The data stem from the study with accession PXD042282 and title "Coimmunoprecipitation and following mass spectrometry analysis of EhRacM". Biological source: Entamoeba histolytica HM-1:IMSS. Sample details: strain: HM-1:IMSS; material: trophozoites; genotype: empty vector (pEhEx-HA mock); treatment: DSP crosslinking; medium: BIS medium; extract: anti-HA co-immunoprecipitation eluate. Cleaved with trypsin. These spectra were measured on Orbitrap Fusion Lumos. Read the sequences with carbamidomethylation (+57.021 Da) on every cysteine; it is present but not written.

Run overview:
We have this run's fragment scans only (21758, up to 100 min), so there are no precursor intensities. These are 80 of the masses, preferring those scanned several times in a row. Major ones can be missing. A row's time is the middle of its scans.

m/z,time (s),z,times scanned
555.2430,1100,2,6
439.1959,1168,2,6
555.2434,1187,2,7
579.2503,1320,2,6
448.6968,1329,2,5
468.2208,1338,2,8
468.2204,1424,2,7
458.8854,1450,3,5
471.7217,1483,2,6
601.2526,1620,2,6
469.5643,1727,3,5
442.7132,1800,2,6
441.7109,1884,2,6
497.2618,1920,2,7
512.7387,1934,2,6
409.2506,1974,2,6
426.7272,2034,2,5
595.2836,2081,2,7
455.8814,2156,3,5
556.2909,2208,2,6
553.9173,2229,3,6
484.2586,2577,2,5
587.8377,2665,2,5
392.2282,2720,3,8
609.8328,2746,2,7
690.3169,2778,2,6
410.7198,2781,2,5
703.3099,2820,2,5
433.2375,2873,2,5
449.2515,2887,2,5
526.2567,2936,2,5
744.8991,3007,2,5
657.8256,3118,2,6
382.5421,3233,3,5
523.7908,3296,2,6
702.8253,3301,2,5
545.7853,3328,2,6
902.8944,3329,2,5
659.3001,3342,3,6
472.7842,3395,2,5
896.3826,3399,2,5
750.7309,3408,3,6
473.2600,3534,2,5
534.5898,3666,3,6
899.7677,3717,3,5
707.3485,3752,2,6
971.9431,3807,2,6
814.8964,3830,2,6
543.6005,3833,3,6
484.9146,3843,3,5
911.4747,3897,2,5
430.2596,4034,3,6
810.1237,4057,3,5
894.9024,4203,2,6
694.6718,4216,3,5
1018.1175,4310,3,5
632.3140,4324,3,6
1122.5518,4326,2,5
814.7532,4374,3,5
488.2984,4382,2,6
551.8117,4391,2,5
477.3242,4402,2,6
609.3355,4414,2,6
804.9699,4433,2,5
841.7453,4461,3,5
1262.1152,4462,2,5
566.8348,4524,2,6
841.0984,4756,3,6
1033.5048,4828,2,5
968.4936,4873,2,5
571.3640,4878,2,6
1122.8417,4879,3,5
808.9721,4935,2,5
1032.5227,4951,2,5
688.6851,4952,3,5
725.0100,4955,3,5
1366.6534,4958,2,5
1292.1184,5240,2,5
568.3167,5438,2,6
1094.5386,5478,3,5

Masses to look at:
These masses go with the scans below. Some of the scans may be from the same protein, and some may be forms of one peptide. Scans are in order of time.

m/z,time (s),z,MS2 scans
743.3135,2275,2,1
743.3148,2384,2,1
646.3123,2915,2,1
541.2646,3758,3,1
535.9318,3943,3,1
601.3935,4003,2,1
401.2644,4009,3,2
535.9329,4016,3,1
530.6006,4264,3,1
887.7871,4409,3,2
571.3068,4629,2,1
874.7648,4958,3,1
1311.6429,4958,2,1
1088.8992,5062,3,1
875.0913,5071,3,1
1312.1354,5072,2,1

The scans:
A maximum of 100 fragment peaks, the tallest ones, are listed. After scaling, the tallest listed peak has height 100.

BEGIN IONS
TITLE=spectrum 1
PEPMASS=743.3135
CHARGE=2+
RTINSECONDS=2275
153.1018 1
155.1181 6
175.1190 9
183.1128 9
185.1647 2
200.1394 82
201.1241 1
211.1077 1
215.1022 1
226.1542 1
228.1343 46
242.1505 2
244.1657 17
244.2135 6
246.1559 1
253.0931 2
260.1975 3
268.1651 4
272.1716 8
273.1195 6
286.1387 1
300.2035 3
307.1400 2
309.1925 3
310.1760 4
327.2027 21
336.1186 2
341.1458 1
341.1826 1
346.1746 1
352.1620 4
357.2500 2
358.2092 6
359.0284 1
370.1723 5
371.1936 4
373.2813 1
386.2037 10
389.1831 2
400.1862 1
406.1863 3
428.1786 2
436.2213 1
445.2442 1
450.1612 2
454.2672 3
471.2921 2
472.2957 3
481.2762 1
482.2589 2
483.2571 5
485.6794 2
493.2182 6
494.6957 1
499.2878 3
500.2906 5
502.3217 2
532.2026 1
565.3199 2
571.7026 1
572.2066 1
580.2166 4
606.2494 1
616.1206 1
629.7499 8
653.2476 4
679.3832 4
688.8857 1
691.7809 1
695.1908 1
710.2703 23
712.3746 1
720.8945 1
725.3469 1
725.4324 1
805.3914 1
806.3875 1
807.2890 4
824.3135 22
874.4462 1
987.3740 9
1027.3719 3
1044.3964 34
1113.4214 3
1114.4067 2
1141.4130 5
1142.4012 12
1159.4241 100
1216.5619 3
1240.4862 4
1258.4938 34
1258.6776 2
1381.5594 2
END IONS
What it could be:
1) NLVN(deam)GYNGCSCAR (0.99)
Protein: Alcohol dehydrogenase, putative (EHI_166490, C4M7F5)
Annotated peaks: y1 175.12; a2 200.14; b2-NH3 211.11; int. VN(deam) 215.10; b2 228.13; y2 246.16; b3-H2O 309.19; b3-NH3 310.18; b3 327.20; int. N(deam)GY 336.12; y3 406.19; int. N(deam)GYN 450.16; y8-NH3²⁺ 485.68; y4 493.22; y10-NH3²⁺ 571.70; y10-NH3²⁺ 13C 572.21; y10²⁺ 580.22; y11²⁺ 629.75; y5 653.25; y6 710.27; y7-NH3 807.29; y7 824.31; y8 987.37; y9-NH3 1027.37; y9 1044.40; y10-H2O 1141.41; y10-NH3 1142.40; y10 1159.42; y11 1258.49

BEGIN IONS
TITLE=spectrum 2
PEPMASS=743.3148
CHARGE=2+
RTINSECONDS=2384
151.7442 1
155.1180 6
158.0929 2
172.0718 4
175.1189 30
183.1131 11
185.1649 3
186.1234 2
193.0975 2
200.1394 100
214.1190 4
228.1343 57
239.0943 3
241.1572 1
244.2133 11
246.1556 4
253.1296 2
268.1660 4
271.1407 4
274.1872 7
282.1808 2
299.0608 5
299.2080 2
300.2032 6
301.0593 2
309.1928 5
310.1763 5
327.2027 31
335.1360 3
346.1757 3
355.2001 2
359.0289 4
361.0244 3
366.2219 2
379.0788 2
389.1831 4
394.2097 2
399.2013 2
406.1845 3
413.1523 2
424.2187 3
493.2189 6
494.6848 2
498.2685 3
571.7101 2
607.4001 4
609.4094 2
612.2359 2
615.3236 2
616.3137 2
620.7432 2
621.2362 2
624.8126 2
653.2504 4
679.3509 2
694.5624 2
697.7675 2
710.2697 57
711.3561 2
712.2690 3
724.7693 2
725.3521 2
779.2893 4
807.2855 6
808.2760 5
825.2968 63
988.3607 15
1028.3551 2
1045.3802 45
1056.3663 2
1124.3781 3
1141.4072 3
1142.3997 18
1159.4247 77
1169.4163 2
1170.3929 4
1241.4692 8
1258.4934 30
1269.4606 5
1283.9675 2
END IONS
The same precursor as scan 1, but 2 min later. A modification may sit on another residue here, which would move the fragments between the two sites. Shared peaks include scan 1's y1, y2, y3, y4, y5, y6, y10 and y11.
What it could be:
1) NLVNGYN(deam)GCSCAR (0.99)
Protein: Alcohol dehydrogenase, putative (EHI_166490, C4M7F5)
Annotated peaks: y1-NH3 158.09; int. NG 172.07; y1 175.12; int. VN-CO 186.12; a2 200.14; int. VN 214.12; b2 228.13; y2 246.16; int. VNG 271.14; a3 299.21; b3-H2O 309.19; b3-NH3 310.18; b3 327.20; int. NGY 335.14; y3 406.18; y7²⁺ 413.15; b4-NH3 424.22; y4 493.22; y8²⁺ 494.68; b5 498.27; y11-H2O²⁺ 620.74; y11-NH3²⁺ 621.24; y5 653.25; y6 710.27; y7-H2O 807.29; y7-NH3 808.28; y7 825.30; y8 988.36; y9-NH3 1028.36; y9 1045.38; y10-H2O 1141.41; y10-NH3 1142.40; y10 1159.42; y11-NH3 1241.47; y11 1258.49

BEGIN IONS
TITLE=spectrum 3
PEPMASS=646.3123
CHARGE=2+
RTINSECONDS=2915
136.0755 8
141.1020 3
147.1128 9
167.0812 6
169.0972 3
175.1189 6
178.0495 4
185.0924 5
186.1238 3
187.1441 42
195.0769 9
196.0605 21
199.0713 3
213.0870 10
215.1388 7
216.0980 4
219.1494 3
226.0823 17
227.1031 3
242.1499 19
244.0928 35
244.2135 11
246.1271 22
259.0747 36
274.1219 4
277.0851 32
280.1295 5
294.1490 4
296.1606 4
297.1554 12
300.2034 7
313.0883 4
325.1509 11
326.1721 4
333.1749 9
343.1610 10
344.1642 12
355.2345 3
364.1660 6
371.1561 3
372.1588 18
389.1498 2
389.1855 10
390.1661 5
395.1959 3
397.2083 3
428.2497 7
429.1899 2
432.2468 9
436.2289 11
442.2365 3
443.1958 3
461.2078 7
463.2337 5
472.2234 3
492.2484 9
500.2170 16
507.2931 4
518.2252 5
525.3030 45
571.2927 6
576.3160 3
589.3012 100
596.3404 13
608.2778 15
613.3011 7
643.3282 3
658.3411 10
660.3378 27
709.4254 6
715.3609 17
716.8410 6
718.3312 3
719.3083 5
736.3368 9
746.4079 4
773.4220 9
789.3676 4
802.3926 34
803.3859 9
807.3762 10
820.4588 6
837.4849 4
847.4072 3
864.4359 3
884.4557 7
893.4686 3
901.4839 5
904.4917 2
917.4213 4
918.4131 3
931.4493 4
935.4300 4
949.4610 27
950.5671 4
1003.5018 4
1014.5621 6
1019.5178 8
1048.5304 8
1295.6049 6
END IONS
What it could be:
1) ENVFSGPEVGEK (0.99)
Protein: Alcohol dehydrogenase, putative (EHI_166490, C4M7F5)
Annotated peaks: y1 147.11; a2 216.10; b2-H2O 226.08; b2 244.09; b3-H2O 325.15; int. PEV 326.17; y3 333.17; b3 343.16; int. SGPE 371.16; y4 432.25; b4-H2O 472.22; y6 658.34; y7 715.36; y8 802.39; y9-H2O 931.45; y9 949.46; y10 1048.53
Further peaks fit a co-eluting peptide: EM(ox)IQLAPPTM(ox)K (2+), giving b2 277.09; y2 294.15; b3 390.17; y3 395.20; y4 492.25; b4 518.23; y5 589.30; y6 660.34; y7 773.42; y8 901.48; y9 1014.56

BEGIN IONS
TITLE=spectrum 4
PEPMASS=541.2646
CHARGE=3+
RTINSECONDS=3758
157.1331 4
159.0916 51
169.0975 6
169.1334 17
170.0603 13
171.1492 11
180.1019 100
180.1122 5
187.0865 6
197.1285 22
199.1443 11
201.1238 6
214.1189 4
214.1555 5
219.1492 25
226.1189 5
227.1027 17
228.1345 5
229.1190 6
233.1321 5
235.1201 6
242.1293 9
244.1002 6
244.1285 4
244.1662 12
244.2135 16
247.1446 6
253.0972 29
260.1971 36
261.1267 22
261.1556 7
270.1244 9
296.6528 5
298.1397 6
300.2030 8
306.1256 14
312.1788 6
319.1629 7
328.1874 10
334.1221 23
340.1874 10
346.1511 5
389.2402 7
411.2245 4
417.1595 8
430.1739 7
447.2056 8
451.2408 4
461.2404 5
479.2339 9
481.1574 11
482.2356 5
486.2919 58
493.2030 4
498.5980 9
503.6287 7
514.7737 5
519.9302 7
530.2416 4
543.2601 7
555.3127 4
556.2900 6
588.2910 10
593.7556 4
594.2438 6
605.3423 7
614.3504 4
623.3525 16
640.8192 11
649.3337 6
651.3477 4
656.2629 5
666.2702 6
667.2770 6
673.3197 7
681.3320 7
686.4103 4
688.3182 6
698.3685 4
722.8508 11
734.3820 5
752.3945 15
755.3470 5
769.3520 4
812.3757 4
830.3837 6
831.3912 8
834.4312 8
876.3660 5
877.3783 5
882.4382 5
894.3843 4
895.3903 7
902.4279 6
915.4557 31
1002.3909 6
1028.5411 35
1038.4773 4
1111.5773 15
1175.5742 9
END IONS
What it could be:
1) IM(ox)WM(ox)LYEHPELK (0.99)
Protein: Alcohol dehydrogenase, putative (EHI_166490, C4M7F5)
Annotated peaks: imm(W) 159.09; b2-CH4SO 197.13; a2 233.13; y2 260.20; b2 261.13; y5²⁺ 312.18; int. PEL 340.19; y3 389.24; int. YEH 430.17; b3 447.21; int. M(ox)WM(ox) 481.16; y4 486.29; int. EHPE 493.20; y8²⁺ 514.77; p-CH4SO³⁺ 519.93; b4-CH4SO 530.24; int. LYEH 543.26; y9-CH4SO²⁺ 556.29; y9²⁺ 588.29; b4 594.24; y5-H2O 605.34; y5 623.35; y10-CH4SO²⁺ 649.33; y10²⁺ 681.33; y6-H2O 734.38; y6 752.39; y7 915.46; y8 1028.54; y9-CH4SO 1111.58; y9 1175.57

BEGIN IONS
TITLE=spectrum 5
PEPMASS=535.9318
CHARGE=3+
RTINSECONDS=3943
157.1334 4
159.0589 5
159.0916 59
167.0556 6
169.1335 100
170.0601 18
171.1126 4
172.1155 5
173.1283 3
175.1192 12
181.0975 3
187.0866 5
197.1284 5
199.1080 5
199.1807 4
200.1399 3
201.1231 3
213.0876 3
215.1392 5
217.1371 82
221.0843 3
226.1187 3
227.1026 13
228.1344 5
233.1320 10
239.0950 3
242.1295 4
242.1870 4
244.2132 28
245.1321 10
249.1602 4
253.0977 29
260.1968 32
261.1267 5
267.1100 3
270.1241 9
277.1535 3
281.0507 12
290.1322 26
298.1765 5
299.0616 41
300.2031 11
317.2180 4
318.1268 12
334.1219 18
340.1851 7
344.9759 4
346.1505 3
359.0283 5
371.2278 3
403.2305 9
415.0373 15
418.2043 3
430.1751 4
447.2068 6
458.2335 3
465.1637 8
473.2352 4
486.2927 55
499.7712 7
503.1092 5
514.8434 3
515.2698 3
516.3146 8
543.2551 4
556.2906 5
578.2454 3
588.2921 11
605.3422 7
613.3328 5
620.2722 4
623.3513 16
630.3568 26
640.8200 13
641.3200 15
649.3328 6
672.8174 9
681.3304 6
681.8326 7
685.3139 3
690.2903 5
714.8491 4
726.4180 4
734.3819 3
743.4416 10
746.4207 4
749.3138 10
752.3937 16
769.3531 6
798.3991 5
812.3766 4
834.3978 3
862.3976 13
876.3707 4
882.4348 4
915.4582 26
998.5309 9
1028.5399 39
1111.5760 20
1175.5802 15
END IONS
Against scan 4, the neutral mass is about 16.00 Da lighter. Recurring here: that scan's y4, y5, y6, y7, y8, y9, y9²⁺ and y10²⁺. Shifted by that mass: that scan's b2 to 245.13, b4 to 578.25.
What it could be:
1) IMWM(ox)LYEHPELK (0.98)
Protein: Alcohol dehydrogenase, putative (EHI_166490, C4M7F5)
Annotated peaks: imm(W) 159.09; a2 217.14; y2-H2O 242.19; b2 245.13; y2 260.20; int. PEL 340.19; y3-H2O 371.23; int. YEH 430.18; int. WM(ox)L 447.21; y7²⁺ 458.23; int. MWM(ox) 465.16; y4 486.29; int. LYEH 543.26; y9-CH4SO²⁺ 556.29; b4 578.25; y9²⁺ 588.29; y5-H2O 605.34; y5 623.35; y10-CH4SO²⁺ 649.33; y10-NH3²⁺ 672.82; y10²⁺ 681.33; y10²⁺ 13C 681.83; y6-H2O 734.38; y6 752.39; y7 915.46; y8 1028.54; y9-CH4SO 1111.58; y9 1175.58

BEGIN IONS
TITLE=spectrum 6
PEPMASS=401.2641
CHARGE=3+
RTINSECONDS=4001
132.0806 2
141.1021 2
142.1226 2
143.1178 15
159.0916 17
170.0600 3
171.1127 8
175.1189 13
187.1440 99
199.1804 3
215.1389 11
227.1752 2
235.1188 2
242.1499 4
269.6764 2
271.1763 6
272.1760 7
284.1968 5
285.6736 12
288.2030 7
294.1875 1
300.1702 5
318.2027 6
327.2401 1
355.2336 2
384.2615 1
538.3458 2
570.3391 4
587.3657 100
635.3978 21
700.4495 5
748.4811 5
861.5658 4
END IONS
What it could be:
1) VAGILLPHIIR (0.99)
Protein: Alcohol dehydrogenase, putative (EHI_166490, C4M7F5)
Annotated peaks: a2 143.12; b2 171.11; y1 175.12; int. AGI 242.15; y4²⁺ 269.68; y2-NH3 271.18; int. GIL 284.20; y2 288.20; y5²⁺ 318.20; int. AGIL 355.23; y3-NH3 384.26; y4 538.35; y5 635.40; y6 748.48; y7 861.57

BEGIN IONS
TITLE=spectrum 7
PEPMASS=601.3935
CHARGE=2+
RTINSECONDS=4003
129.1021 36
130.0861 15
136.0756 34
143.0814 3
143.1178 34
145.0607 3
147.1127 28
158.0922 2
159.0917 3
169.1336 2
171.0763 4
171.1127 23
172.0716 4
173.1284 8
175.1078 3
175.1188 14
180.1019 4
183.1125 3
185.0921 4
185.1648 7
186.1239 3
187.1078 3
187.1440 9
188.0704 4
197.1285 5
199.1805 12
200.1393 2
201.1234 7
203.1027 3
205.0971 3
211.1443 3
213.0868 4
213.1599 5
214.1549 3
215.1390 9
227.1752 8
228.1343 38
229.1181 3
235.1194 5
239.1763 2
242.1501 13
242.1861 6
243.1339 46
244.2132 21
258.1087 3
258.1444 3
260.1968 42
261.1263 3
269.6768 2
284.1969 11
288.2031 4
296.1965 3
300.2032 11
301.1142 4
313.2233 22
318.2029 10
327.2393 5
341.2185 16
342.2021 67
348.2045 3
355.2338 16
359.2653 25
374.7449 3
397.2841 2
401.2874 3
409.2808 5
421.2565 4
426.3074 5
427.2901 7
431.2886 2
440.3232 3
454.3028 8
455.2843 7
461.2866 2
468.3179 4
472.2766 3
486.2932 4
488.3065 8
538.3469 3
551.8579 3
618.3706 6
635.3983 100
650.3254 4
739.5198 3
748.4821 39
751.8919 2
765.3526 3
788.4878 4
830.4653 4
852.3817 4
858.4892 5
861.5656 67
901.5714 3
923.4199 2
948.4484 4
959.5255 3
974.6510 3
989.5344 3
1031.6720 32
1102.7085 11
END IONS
Same neutral mass as scan 6, in a different charge state and at about the same time. The peaks in common include that scan's b2, y1, y2, y4, y5, y5²⁺, y6 and y7.
What it could be:
1) VAGILLPHIIR (0.99)
Protein: Alcohol dehydrogenase, putative (EHI_166490, C4M7F5)
Annotated peaks: a2 143.12; y1-NH3 158.09; b2 171.11; y1 175.12; a3 200.14; b3 228.13; int. AGI 242.15; int. GIL 284.20; y2 288.20; a4 313.22; y5²⁺ 318.20; b4 341.22; int. LPH 348.20; int. AGIL 355.23; y6²⁺ 374.74; int. GILL 397.28; y3 401.29; a5 426.31; y7²⁺ 431.29; b5 454.30; int. LLPH 461.29; y4 538.35; y10²⁺ 551.86; y5-NH3 618.37; y5 635.40; y6 748.48; y7 861.57; y8 974.65; y9 1031.67; y10 1102.71

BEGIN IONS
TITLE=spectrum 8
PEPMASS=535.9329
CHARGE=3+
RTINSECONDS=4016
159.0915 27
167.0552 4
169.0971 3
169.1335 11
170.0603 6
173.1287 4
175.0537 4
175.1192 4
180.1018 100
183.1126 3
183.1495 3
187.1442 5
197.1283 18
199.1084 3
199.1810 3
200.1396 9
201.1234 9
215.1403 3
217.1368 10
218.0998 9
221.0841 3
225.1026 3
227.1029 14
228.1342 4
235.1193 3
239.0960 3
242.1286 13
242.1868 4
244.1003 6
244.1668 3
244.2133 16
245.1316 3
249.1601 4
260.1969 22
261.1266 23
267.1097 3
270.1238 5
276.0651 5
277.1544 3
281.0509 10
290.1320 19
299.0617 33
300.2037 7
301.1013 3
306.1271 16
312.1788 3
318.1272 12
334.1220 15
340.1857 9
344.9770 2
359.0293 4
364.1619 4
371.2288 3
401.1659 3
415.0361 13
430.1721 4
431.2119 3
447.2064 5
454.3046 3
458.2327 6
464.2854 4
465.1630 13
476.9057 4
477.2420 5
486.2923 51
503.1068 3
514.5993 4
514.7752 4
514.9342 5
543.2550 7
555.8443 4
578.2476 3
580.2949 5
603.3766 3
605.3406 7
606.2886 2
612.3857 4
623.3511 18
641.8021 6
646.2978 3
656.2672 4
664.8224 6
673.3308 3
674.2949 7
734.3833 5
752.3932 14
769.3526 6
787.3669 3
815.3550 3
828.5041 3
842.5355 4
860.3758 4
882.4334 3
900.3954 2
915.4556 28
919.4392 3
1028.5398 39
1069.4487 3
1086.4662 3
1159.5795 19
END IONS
The same precursor as scan 5. A modification may sit on another residue here, which would move the fragments between the two sites. The peaks in common include scan 5's b4, y2, y4, y5, y6, y7, y7²⁺ and y8.
What it could be:
1) IM(ox)WMLYEHPELK (0.99)
Protein: Alcohol dehydrogenase, putative (EHI_166490, C4M7F5)
Annotated peaks: imm(W) 159.09; b2-CH4SO 197.13; y2-H2O 242.19; y2 260.20; b2 261.13; y5²⁺ 312.18; int. PEL 340.19; int. EHP 364.16; y3-H2O 371.23; int. YEH 430.17; int. WML 431.21; b3 447.21; y7²⁺ 458.23; int. M(ox)WM 465.16; int. HPEL 477.24; y4 486.29; p-CH4SO³⁺ 514.60; y8²⁺ 514.78; p-CH4SO³⁺ 13C 514.93; int. LYEH 543.26; b4 578.25; y9²⁺ 580.29; y5-H2O 605.34; y5 623.35; y10-NH3²⁺ 664.82; y10²⁺ 673.33; y6-H2O 734.38; y6 752.39; y7 915.46; b7-CH4SO 919.44; y8 1028.54; y9 1159.58

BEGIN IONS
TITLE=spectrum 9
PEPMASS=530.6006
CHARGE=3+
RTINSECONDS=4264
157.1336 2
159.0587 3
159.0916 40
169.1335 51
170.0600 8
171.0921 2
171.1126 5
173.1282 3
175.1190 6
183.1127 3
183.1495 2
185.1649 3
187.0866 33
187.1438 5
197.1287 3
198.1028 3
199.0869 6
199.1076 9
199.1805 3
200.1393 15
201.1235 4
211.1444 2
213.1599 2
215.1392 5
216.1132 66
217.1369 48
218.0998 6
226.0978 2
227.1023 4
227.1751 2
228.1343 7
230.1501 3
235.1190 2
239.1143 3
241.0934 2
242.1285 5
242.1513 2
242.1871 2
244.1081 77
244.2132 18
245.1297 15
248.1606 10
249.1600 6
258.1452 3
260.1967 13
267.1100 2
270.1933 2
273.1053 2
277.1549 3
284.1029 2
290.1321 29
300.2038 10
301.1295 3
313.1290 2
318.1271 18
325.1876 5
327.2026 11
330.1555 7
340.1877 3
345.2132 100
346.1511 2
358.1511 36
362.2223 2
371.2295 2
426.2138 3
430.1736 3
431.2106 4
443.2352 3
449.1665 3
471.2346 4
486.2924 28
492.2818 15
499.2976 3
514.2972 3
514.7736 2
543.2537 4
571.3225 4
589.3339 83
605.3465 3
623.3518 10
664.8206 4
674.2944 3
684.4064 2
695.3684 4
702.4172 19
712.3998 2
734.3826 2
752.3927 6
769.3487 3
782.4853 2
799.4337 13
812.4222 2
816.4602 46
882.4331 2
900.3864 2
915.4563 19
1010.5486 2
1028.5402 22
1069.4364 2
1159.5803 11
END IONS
Compared with scan 5, this peptide measures about 15.99 Da lighter. Shared peaks include that scan's b2, y2, y4, y5, y6, y7 and y8. Shifted by that mass: that scan's y9 to 1159.58.
What it could be:
1) IMWMLYEHPELK (0.99)
Protein: Alcohol dehydrogenase, putative (EHI_166490, C4M7F5)
Annotated peaks: imm(W) 159.09; a2 217.14; y2-H2O 242.19; b2 245.13; y2 260.20; int. PEL 340.19; y3-H2O 371.23; int. YEH 430.17; b3 431.21; int. MWM 449.17; y4 486.29; y8²⁺ 514.77; int. LYEH 543.25; y5 623.35; y10-NH3²⁺ 664.82; y6-H2O 734.38; y6 752.39; y7 915.46; y8 1028.54; y9 1159.58
Further peaks fit a co-eluting peptide: GWNLPFPTK (2+), giving b2 244.11; y2 248.16; y3 345.21; b3 358.15; b4 471.23; y4 492.28; y5 589.33; y6 702.42; y7 816.46

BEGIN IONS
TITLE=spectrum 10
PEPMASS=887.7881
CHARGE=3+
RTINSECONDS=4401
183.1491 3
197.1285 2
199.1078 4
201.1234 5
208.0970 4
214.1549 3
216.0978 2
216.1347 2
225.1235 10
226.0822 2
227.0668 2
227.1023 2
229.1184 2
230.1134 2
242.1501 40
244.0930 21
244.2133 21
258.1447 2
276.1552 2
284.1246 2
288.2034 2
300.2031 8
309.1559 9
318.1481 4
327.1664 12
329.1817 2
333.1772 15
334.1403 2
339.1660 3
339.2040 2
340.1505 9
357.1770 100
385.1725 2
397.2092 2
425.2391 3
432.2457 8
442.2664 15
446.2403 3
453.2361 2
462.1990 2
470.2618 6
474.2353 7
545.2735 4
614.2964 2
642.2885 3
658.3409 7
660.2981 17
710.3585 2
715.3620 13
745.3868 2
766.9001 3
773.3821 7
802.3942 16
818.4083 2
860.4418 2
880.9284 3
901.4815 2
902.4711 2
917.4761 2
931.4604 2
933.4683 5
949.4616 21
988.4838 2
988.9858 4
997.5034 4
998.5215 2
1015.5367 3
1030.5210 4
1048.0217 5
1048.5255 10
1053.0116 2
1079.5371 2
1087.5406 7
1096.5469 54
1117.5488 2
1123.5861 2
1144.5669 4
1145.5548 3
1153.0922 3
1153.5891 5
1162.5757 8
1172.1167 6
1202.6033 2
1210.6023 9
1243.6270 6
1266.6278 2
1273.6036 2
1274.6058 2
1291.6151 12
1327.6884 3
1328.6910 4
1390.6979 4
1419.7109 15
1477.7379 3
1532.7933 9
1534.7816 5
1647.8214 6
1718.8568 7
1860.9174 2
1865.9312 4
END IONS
Compared with scan 3, the neutral mass is about 1369.73 Da heavier. Shared peaks include that scan's y3, y4, y6, y7, y8, y9 and y10.
What it could be:
1) LQDIPTQFADIKENVFSGPEVGEK (0.99)
Protein: Alcohol dehydrogenase, putative (EHI_166490, C4M7F5)
Annotated peaks: int. PT 199.11; int. DI-CO 201.12; a2 214.15; int. QD-CO 216.10; b2-NH3 225.12; int. PE 227.10; int. DI 229.12; int. TQ 230.11; b2 242.15; int. QD 244.09; y2-H2O 258.14; y2 276.16; int. GPE 284.12; int. PTQ-H2O 309.16; int. PTQ 327.17; a3 329.18; y3 333.18; int. FAD 334.14; b3-H2O 339.17; b3-NH3 340.15; b3 357.18; y4 432.25; a4 442.27; b4-NH3 453.24; int. QFAD 462.20; b4 470.26; int. PTQF 474.24; int. PTQFA 545.27; y6 658.34; int. PTQFAD 660.30; y13²⁺ 710.36; y7 715.36; y14²⁺ 766.90; y8 802.39; y9-H2O 931.46; y17²⁺ 933.47; y9 949.46; y18-H2O²⁺ 988.48; y18-NH3²⁺ 988.99; y18²⁺ 997.50; y10-H2O 1030.52; y19²⁺ 1048.02; y10 1048.53; y20-H2O²⁺ 1087.54; y20²⁺ 1096.55; y11-H2O 1144.57; y11-NH3 1145.55; y21²⁺ 1153.09; y21²⁺ 13C 1153.59; y11 1162.58; y22²⁺ 1210.60; y12-H2O 1273.60; y12-H2O 13C 1274.61; y12 1291.62; y13 1419.71; y14 1532.79; y15 1647.82; y16 1718.86; y17 1865.93

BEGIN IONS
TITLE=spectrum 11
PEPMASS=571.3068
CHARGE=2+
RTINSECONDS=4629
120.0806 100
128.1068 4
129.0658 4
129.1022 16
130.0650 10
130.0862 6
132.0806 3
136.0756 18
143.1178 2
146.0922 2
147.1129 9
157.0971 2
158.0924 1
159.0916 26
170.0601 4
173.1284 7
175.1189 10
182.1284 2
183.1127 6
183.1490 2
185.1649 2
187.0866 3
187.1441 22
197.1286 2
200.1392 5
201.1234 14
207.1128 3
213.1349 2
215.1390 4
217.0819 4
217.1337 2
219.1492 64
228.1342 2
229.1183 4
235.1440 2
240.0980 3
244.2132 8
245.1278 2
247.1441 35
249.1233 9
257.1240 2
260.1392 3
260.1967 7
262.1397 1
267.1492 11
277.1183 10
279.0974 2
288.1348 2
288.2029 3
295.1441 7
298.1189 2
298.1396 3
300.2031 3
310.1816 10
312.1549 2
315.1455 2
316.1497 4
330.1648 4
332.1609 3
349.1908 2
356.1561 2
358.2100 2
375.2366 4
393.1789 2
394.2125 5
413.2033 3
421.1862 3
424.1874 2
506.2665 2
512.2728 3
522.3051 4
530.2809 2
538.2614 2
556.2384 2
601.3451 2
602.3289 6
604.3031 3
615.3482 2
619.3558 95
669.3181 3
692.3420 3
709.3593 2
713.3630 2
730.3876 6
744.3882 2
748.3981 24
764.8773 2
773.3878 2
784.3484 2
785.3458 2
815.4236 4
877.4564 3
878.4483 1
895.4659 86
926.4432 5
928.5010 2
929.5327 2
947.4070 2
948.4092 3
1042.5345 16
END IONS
What it could be:
1) VFFEPFSIR (0.99)
Protein: Alcohol dehydrogenase, putative (EHI_166490, C4M7F5)
Annotated peaks: imm(F) 120.08; y1-NH3 158.09; int. SI-CO 173.13; y1 175.12; int. SI-H2O 183.11; int. SI 201.12; int. PF-CO 217.13; a2 219.15; int. PF 245.13; b2 247.14; int. FE-CO 249.12; int. FF-CO 267.15; int. FE 277.12; y2 288.20; int. FF 295.14; y5²⁺ 310.18; int. PFS 332.16; y3-NH3 358.21; y3 375.24; b3 394.21; int. FFE 424.19; y4 522.31; y5-H2O 601.35; y5-NH3 602.33; y5 619.36; y6-H2O 730.39; y6 748.40; y7-H2O 877.46; y7-NH3 878.45; y7 895.47; y8 1042.53

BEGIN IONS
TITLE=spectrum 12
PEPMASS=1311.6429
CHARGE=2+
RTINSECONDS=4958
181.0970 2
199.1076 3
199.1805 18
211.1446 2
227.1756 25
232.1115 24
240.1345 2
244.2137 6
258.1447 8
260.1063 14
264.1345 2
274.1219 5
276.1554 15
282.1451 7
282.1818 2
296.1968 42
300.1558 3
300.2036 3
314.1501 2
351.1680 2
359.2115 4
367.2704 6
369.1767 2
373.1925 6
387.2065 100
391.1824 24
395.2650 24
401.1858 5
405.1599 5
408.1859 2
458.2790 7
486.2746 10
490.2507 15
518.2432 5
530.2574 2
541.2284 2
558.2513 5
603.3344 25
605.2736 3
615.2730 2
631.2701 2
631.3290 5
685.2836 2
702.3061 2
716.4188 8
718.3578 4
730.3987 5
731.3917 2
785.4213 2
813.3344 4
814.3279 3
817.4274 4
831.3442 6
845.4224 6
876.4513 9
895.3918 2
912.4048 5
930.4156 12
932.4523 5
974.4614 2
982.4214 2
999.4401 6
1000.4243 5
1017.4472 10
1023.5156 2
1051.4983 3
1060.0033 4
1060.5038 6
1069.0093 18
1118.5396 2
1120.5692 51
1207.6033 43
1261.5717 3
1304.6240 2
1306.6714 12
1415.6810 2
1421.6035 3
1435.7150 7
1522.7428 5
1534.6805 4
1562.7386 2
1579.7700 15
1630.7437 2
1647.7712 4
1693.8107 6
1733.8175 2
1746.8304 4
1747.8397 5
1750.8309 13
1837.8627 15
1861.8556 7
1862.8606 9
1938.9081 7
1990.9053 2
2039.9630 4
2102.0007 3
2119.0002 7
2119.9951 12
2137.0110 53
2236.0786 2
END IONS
What it could be:
1) LICVPTTSGNGSEVSPFCILVDEK (0.99)
Protein: Alcohol dehydrogenase, putative (EHI_166490, C4M7F5)
Annotated peaks: int. PT-H2O 181.10; int. PT 199.11; a2 199.18; b2 227.18; int. CV-CO 232.11; y2-H2O 258.14; int. CV 260.11; int. IC 274.12; y2 276.16; int. PTT-H2O 282.15; int. PTT 300.16; a3 359.21; int. ICV 373.19; b3 387.21; y3 391.18; int. PFC 405.16; a4 458.28; b4 486.27; y4 490.25; int. PFCI 518.24; int. PTTSGN 558.25; y5 603.33; int. PFCIL 631.33; y6 716.42; y12²⁺ 718.36; int. PFCILV 730.40; b7 785.42; y7 876.45; y8 1023.52; y20-H2O²⁺ 1060.00; y20-NH3²⁺ 1060.50; y20²⁺ 1069.01; y21²⁺ 1118.54; y9 1120.57; y10 1207.60; y11 1306.67; b14 1415.68; y12 1435.72; y13 1522.74; y14-NH3 1562.74; y14 1579.77; y15 1693.81; y16-NH3 1733.82; b17 1746.83; b17 13C 1747.84; y16 1750.83; y17 1837.86; y18 1938.91; y19 2039.96; y20-H2O 2119.00; y20-NH3 2120.00; y20 2137.01; y21 2236.08

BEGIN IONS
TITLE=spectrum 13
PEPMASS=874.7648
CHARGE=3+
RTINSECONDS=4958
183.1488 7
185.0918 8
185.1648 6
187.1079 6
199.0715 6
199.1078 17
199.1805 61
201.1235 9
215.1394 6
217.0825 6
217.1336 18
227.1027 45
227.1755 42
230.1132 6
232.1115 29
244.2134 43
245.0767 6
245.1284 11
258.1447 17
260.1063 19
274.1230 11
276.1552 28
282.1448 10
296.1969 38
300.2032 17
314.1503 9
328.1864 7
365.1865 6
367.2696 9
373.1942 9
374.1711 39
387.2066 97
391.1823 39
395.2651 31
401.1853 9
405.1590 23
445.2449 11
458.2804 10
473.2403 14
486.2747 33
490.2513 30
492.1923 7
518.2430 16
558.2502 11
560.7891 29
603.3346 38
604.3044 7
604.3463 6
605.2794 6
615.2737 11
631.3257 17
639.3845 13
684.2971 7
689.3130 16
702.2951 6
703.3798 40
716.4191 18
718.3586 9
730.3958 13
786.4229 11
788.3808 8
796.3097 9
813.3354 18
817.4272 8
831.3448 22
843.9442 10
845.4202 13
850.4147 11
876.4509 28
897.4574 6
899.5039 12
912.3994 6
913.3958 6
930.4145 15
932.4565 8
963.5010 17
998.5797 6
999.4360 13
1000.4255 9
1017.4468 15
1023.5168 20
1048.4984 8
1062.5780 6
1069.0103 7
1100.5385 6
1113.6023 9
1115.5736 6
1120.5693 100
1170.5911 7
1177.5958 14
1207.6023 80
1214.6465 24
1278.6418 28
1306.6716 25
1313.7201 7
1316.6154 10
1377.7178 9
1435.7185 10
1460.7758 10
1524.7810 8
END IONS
The same neutral mass as scan 12, at another charge and at about the same time. Recurring here: scan 12's y7, y8, y9, y10, y11, y12, y12²⁺ and y20²⁺.
What it could be:
1) LICVPTTSGNGSEVSPFCILVDEK (0.99)
Protein: Alcohol dehydrogenase, putative (EHI_166490, C4M7F5)
Annotated peaks: int. SP 185.09; int. VS 187.11; int. SE-H2O 199.07; int. PT 199.11; a2 199.18; int. SE 217.08; int. PF-CO 217.13; b2 227.18; int. CV-CO 232.11; int. DE 245.08; int. PF 245.13; y2-H2O 258.14; int. CV 260.11; int. IC 274.12; y2 276.16; int. LVD 328.19; b3 387.21; y3 391.18; int. PFC 405.16; a4 458.28; b4 486.27; y4 490.25; int. SPFC 492.19; int. PFCI 518.24; int. PTTSGN 558.25; y9²⁺ 560.79; y5 603.33; y10²⁺ 604.30; int. PFCIL 631.33; y6 716.42; y12²⁺ 718.36; int. PFCILV 730.40; y7 876.45; y8 1023.52; y20²⁺ 1069.01; b11 1100.54; y9 1120.57; y10 1207.60; y11 1306.67; b13 1316.62; y12 1435.72

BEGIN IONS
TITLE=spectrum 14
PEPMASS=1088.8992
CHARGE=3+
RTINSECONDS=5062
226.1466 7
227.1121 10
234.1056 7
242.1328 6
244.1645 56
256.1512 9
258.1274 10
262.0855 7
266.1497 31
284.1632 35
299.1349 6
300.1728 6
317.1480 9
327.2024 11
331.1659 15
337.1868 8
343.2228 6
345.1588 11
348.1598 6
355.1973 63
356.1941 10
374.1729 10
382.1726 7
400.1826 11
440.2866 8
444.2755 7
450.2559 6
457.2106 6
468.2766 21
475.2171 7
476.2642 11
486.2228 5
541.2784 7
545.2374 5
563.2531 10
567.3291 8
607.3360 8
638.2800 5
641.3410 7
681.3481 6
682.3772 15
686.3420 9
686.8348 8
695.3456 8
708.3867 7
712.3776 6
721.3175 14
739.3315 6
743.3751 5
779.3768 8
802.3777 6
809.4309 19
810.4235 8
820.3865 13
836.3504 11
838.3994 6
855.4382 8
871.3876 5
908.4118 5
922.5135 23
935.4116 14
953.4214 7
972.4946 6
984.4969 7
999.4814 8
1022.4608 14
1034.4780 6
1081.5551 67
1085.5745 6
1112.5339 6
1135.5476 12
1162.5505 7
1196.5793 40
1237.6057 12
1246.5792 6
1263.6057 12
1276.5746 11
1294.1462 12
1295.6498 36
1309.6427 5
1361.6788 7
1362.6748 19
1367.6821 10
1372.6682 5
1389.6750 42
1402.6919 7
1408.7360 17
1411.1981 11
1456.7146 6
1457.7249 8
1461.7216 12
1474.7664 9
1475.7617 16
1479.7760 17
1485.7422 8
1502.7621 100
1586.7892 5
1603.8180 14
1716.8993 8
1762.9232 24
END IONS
What it could be:
1) TNTTYPIAHYNLIPSVAIVDPEFTYTVPK (0.99)
Protein: Alcohol dehydrogenase, putative (EHI_166490, C4M7F5)
Annotated peaks: y2 244.16; b3-H2O 299.13; b3 317.15; int. PSVA 355.20; b4-H2O 400.18; y4 444.28; int. PSVAI 468.28; int. PEFT 475.22; y9²⁺ 541.28; b5-H2O 563.25; y5 607.34; int. PEFTY 638.28; b12-H2O²⁺ 686.34; b12-NH3²⁺ 686.83; b12²⁺ 695.35; y6 708.39; int. PEFTYT 739.33; b13-NH3²⁺ 743.38; y8 984.50; b9 999.48; y9 1081.56; b10 1162.55; y10 1196.58; b11 1276.57; y11 1295.65; a12 1361.68; b12-NH3 1372.67; b12 1389.68; b25-NH3²⁺ 1402.69; y12 1408.74; b25²⁺ 1411.20; b26²⁺ 1461.72; y26²⁺ 1474.77; y13 1479.78; b13-NH3 1485.74; b13 1502.76; y16 1762.92
Further peaks fit a co-eluting peptide: IACTSFIDDYINHIQIVQLNESTDSLEK (3+), giving b3 345.16; y7 779.38; b8 908.41; y9 1022.46; y10 1135.55; y11 1263.61; y12 1362.67; y13 1475.76; y14 1603.82; y15 1716.90

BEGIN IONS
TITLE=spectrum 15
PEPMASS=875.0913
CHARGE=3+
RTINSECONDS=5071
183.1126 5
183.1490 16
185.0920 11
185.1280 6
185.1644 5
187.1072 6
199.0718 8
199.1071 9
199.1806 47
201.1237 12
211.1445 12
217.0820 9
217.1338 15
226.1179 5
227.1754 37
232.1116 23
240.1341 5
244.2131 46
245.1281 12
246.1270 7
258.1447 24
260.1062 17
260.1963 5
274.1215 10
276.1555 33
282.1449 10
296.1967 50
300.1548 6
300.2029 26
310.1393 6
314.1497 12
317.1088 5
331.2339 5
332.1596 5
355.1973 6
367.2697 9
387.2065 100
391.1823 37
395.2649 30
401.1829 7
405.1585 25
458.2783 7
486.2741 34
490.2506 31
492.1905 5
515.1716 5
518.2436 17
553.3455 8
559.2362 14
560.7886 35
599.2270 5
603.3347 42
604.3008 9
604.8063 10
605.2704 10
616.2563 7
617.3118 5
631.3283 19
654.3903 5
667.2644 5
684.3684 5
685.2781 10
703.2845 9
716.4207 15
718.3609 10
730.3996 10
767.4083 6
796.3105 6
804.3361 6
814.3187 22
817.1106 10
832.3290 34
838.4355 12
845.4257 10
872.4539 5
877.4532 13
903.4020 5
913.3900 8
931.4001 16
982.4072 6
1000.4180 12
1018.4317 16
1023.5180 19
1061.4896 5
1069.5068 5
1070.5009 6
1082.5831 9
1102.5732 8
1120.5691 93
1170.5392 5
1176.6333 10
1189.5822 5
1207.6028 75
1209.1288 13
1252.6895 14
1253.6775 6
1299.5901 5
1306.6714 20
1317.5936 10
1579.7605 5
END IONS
Compared with scan 13, this peptide measures about 0.98 Da heavier. The peaks in common include scan 13's y6, y8, y9, y9²⁺, y10, y10²⁺, y11 and y12²⁺. Shifted by that mass, divided by the ion's charge: scan 13's b13 to 1317.59, y20²⁺ to 1069.51.
What it could be:
1) LICVPTTSGN(deam)GSEVSPFCILVDEK (0.95)
Protein: Alcohol dehydrogenase, putative (EHI_166490, C4M7F5)
Annotated peaks: int. SP 185.09; int. VS 187.11; int. SE-H2O 199.07; int. PT 199.11; a2 199.18; int. SE 217.08; int. PF-CO 217.13; b2 227.18; int. CV-CO 232.11; int. PF 245.13; int. IC-CO 246.13; y2-H2O 258.14; int. CV 260.11; int. IC 274.12; y2 276.16; int. PTT-H2O 282.14; int. PTT 300.15; int. SPF-H2O 314.15; int. SGN(deam)G 317.11; int. SPF 332.16; b3 387.21; y3 391.18; int. PFC 405.16; a4 458.28; b4 486.27; y4 490.25; int. SPFC 492.19; int. PFCI 518.24; int. PTTSGN(deam) 559.24; y9²⁺ 560.79; y5 603.33; y10²⁺ 604.30; y10²⁺ 13C 604.81; int. PFCIL 631.33; b6 684.37; y6 716.42; y12²⁺ 718.36; int. PFCILV 730.40; b7-H2O 767.41; b8 872.45; y8 1023.52; y20²⁺ 1069.51; y9 1120.57; b12-H2O 1170.54; y10-H2O 1189.58; y10 1207.60; b13-H2O 1299.59; y11 1306.67; b13 1317.59; y14 1579.76

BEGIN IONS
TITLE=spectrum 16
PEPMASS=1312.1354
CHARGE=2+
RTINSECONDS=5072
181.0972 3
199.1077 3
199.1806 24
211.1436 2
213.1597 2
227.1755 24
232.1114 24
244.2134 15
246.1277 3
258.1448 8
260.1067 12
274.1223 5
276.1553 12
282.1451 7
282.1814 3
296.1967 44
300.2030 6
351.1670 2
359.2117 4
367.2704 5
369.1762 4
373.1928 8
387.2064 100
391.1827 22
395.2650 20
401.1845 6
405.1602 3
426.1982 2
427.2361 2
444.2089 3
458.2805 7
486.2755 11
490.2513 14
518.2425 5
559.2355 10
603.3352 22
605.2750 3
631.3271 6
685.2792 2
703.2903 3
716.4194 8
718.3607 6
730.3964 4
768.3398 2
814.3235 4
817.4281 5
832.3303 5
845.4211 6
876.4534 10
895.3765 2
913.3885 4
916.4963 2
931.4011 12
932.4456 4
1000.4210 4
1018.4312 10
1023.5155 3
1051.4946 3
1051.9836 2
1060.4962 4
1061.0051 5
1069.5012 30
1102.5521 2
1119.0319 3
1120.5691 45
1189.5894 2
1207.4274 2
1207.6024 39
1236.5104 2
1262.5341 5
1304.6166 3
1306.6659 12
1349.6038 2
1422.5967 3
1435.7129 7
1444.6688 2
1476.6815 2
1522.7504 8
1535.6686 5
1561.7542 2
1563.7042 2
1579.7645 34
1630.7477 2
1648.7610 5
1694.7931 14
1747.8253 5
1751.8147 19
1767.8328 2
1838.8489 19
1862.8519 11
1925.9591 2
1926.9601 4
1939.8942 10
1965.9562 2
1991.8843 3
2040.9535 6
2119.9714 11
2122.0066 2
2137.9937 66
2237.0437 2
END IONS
The same neutral mass as scan 15, at another charge and at about the same time. Shared peaks include scan 15's y6, y8, y9, y10, y11, y12²⁺, y14 and y20²⁺.
What it could be:
1) LICVPTTSGN(deam)GSEVSPFCILVDEK (0.99)
Protein: Alcohol dehydrogenase, putative (EHI_166490, C4M7F5)
Annotated peaks: int. PT-H2O 181.10; int. PT 199.11; a2 199.18; int. LV 213.16; b2 227.18; int. CV-CO 232.11; int. IC-CO 246.13; y2-H2O 258.14; int. CV 260.11; int. IC 274.12; y2 276.16; a3 359.21; int. ICV 373.19; b3 387.21; y3 391.18; int. PFC 405.16; int. PTTSG 444.21; a4 458.28; b4 486.28; y4 490.25; int. PFCI 518.24; int. PTTSGN(deam) 559.24; y5 603.34; int. PFCIL 631.33; y6 716.42; y12²⁺ 718.36; int. PFCILV 730.40; y7 876.45; y8 1023.52; y20-H2O²⁺ 1060.50; y20-H2O²⁺ 13C 1061.01; y20²⁺ 1069.50; y9-H2O 1102.55; y21²⁺ 1119.03; y9 1120.57; y10-H2O 1189.59; y10 1207.60; y11 1306.67; y12 1435.71; y13 1522.75; y14-H2O 1561.75; y14 1579.76; y15 1694.79; b17 1747.83; y16 1751.81; y17 1838.85; y18 1939.89; y19 2040.95; y20-H2O 2119.97; y20 2137.99

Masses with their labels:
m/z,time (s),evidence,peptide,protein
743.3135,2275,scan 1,NLVN(deam)GYNGCSCAR,"Alcohol dehydrogenase, putative (C4M7F5)"
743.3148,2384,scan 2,NLVNGYN(deam)GCSCAR,"Alcohol dehydrogenase, putative (C4M7F5)"
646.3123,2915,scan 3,ENVFSGPEVGEK,"Alcohol dehydrogenase, putative (C4M7F5)"
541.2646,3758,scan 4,IM(ox)WM(ox)LYEHPELK,"Alcohol dehydrogenase, putative (C4M7F5)"
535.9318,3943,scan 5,IMWM(ox)LYEHPELK,"Alcohol dehydrogenase, putative (C4M7F5)"
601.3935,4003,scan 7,VAGILLPHIIR,"Alcohol dehydrogenase, putative (C4M7F5)"
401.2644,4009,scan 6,VAGILLPHIIR,"Alcohol dehydrogenase, putative (C4M7F5)"
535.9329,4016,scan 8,IM(ox)WMLYEHPELK,"Alcohol dehydrogenase, putative (C4M7F5)"
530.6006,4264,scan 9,IMWMLYEHPELK,"Alcohol dehydrogenase, putative (C4M7F5)"
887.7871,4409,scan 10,LQDIPTQFADIKENVFSGPEVGEK,"Alcohol dehydrogenase, putative (C4M7F5)"
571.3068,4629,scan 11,VFFEPFSIR,"Alcohol dehydrogenase, putative (C4M7F5)"
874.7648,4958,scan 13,LICVPTTSGNGSEVSPFCILVDEK,"Alcohol dehydrogenase, putative (C4M7F5)"
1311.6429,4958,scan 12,LICVPTTSGNGSEVSPFCILVDEK,"Alcohol dehydrogenase, putative (C4M7F5)"
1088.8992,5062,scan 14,TNTTYPIAHYNLIPSVAIVDPEFTYTVPK,"Alcohol dehydrogenase, putative (C4M7F5)"
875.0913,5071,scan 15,LICVPTTSGN(deam)GSEVSPFCILVDEK,"Alcohol dehydrogenase, putative (C4M7F5)"
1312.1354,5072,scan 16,LICVPTTSGN(deam)GSEVSPFCILVDEK,"Alcohol dehydrogenase, putative (C4M7F5)"

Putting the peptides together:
- Scans 1, 2, 3, 4, 5, 6, 7, 8, 9, 10, 11, 12, 13, 14, 15 and 16: 8 peptides of Alcohol dehydrogenase, putative (EHI_166490, C4M7F5). These scans cover residues 24-32, 117-152, 155-207, 248-260 and 300-310 of its 419 residues.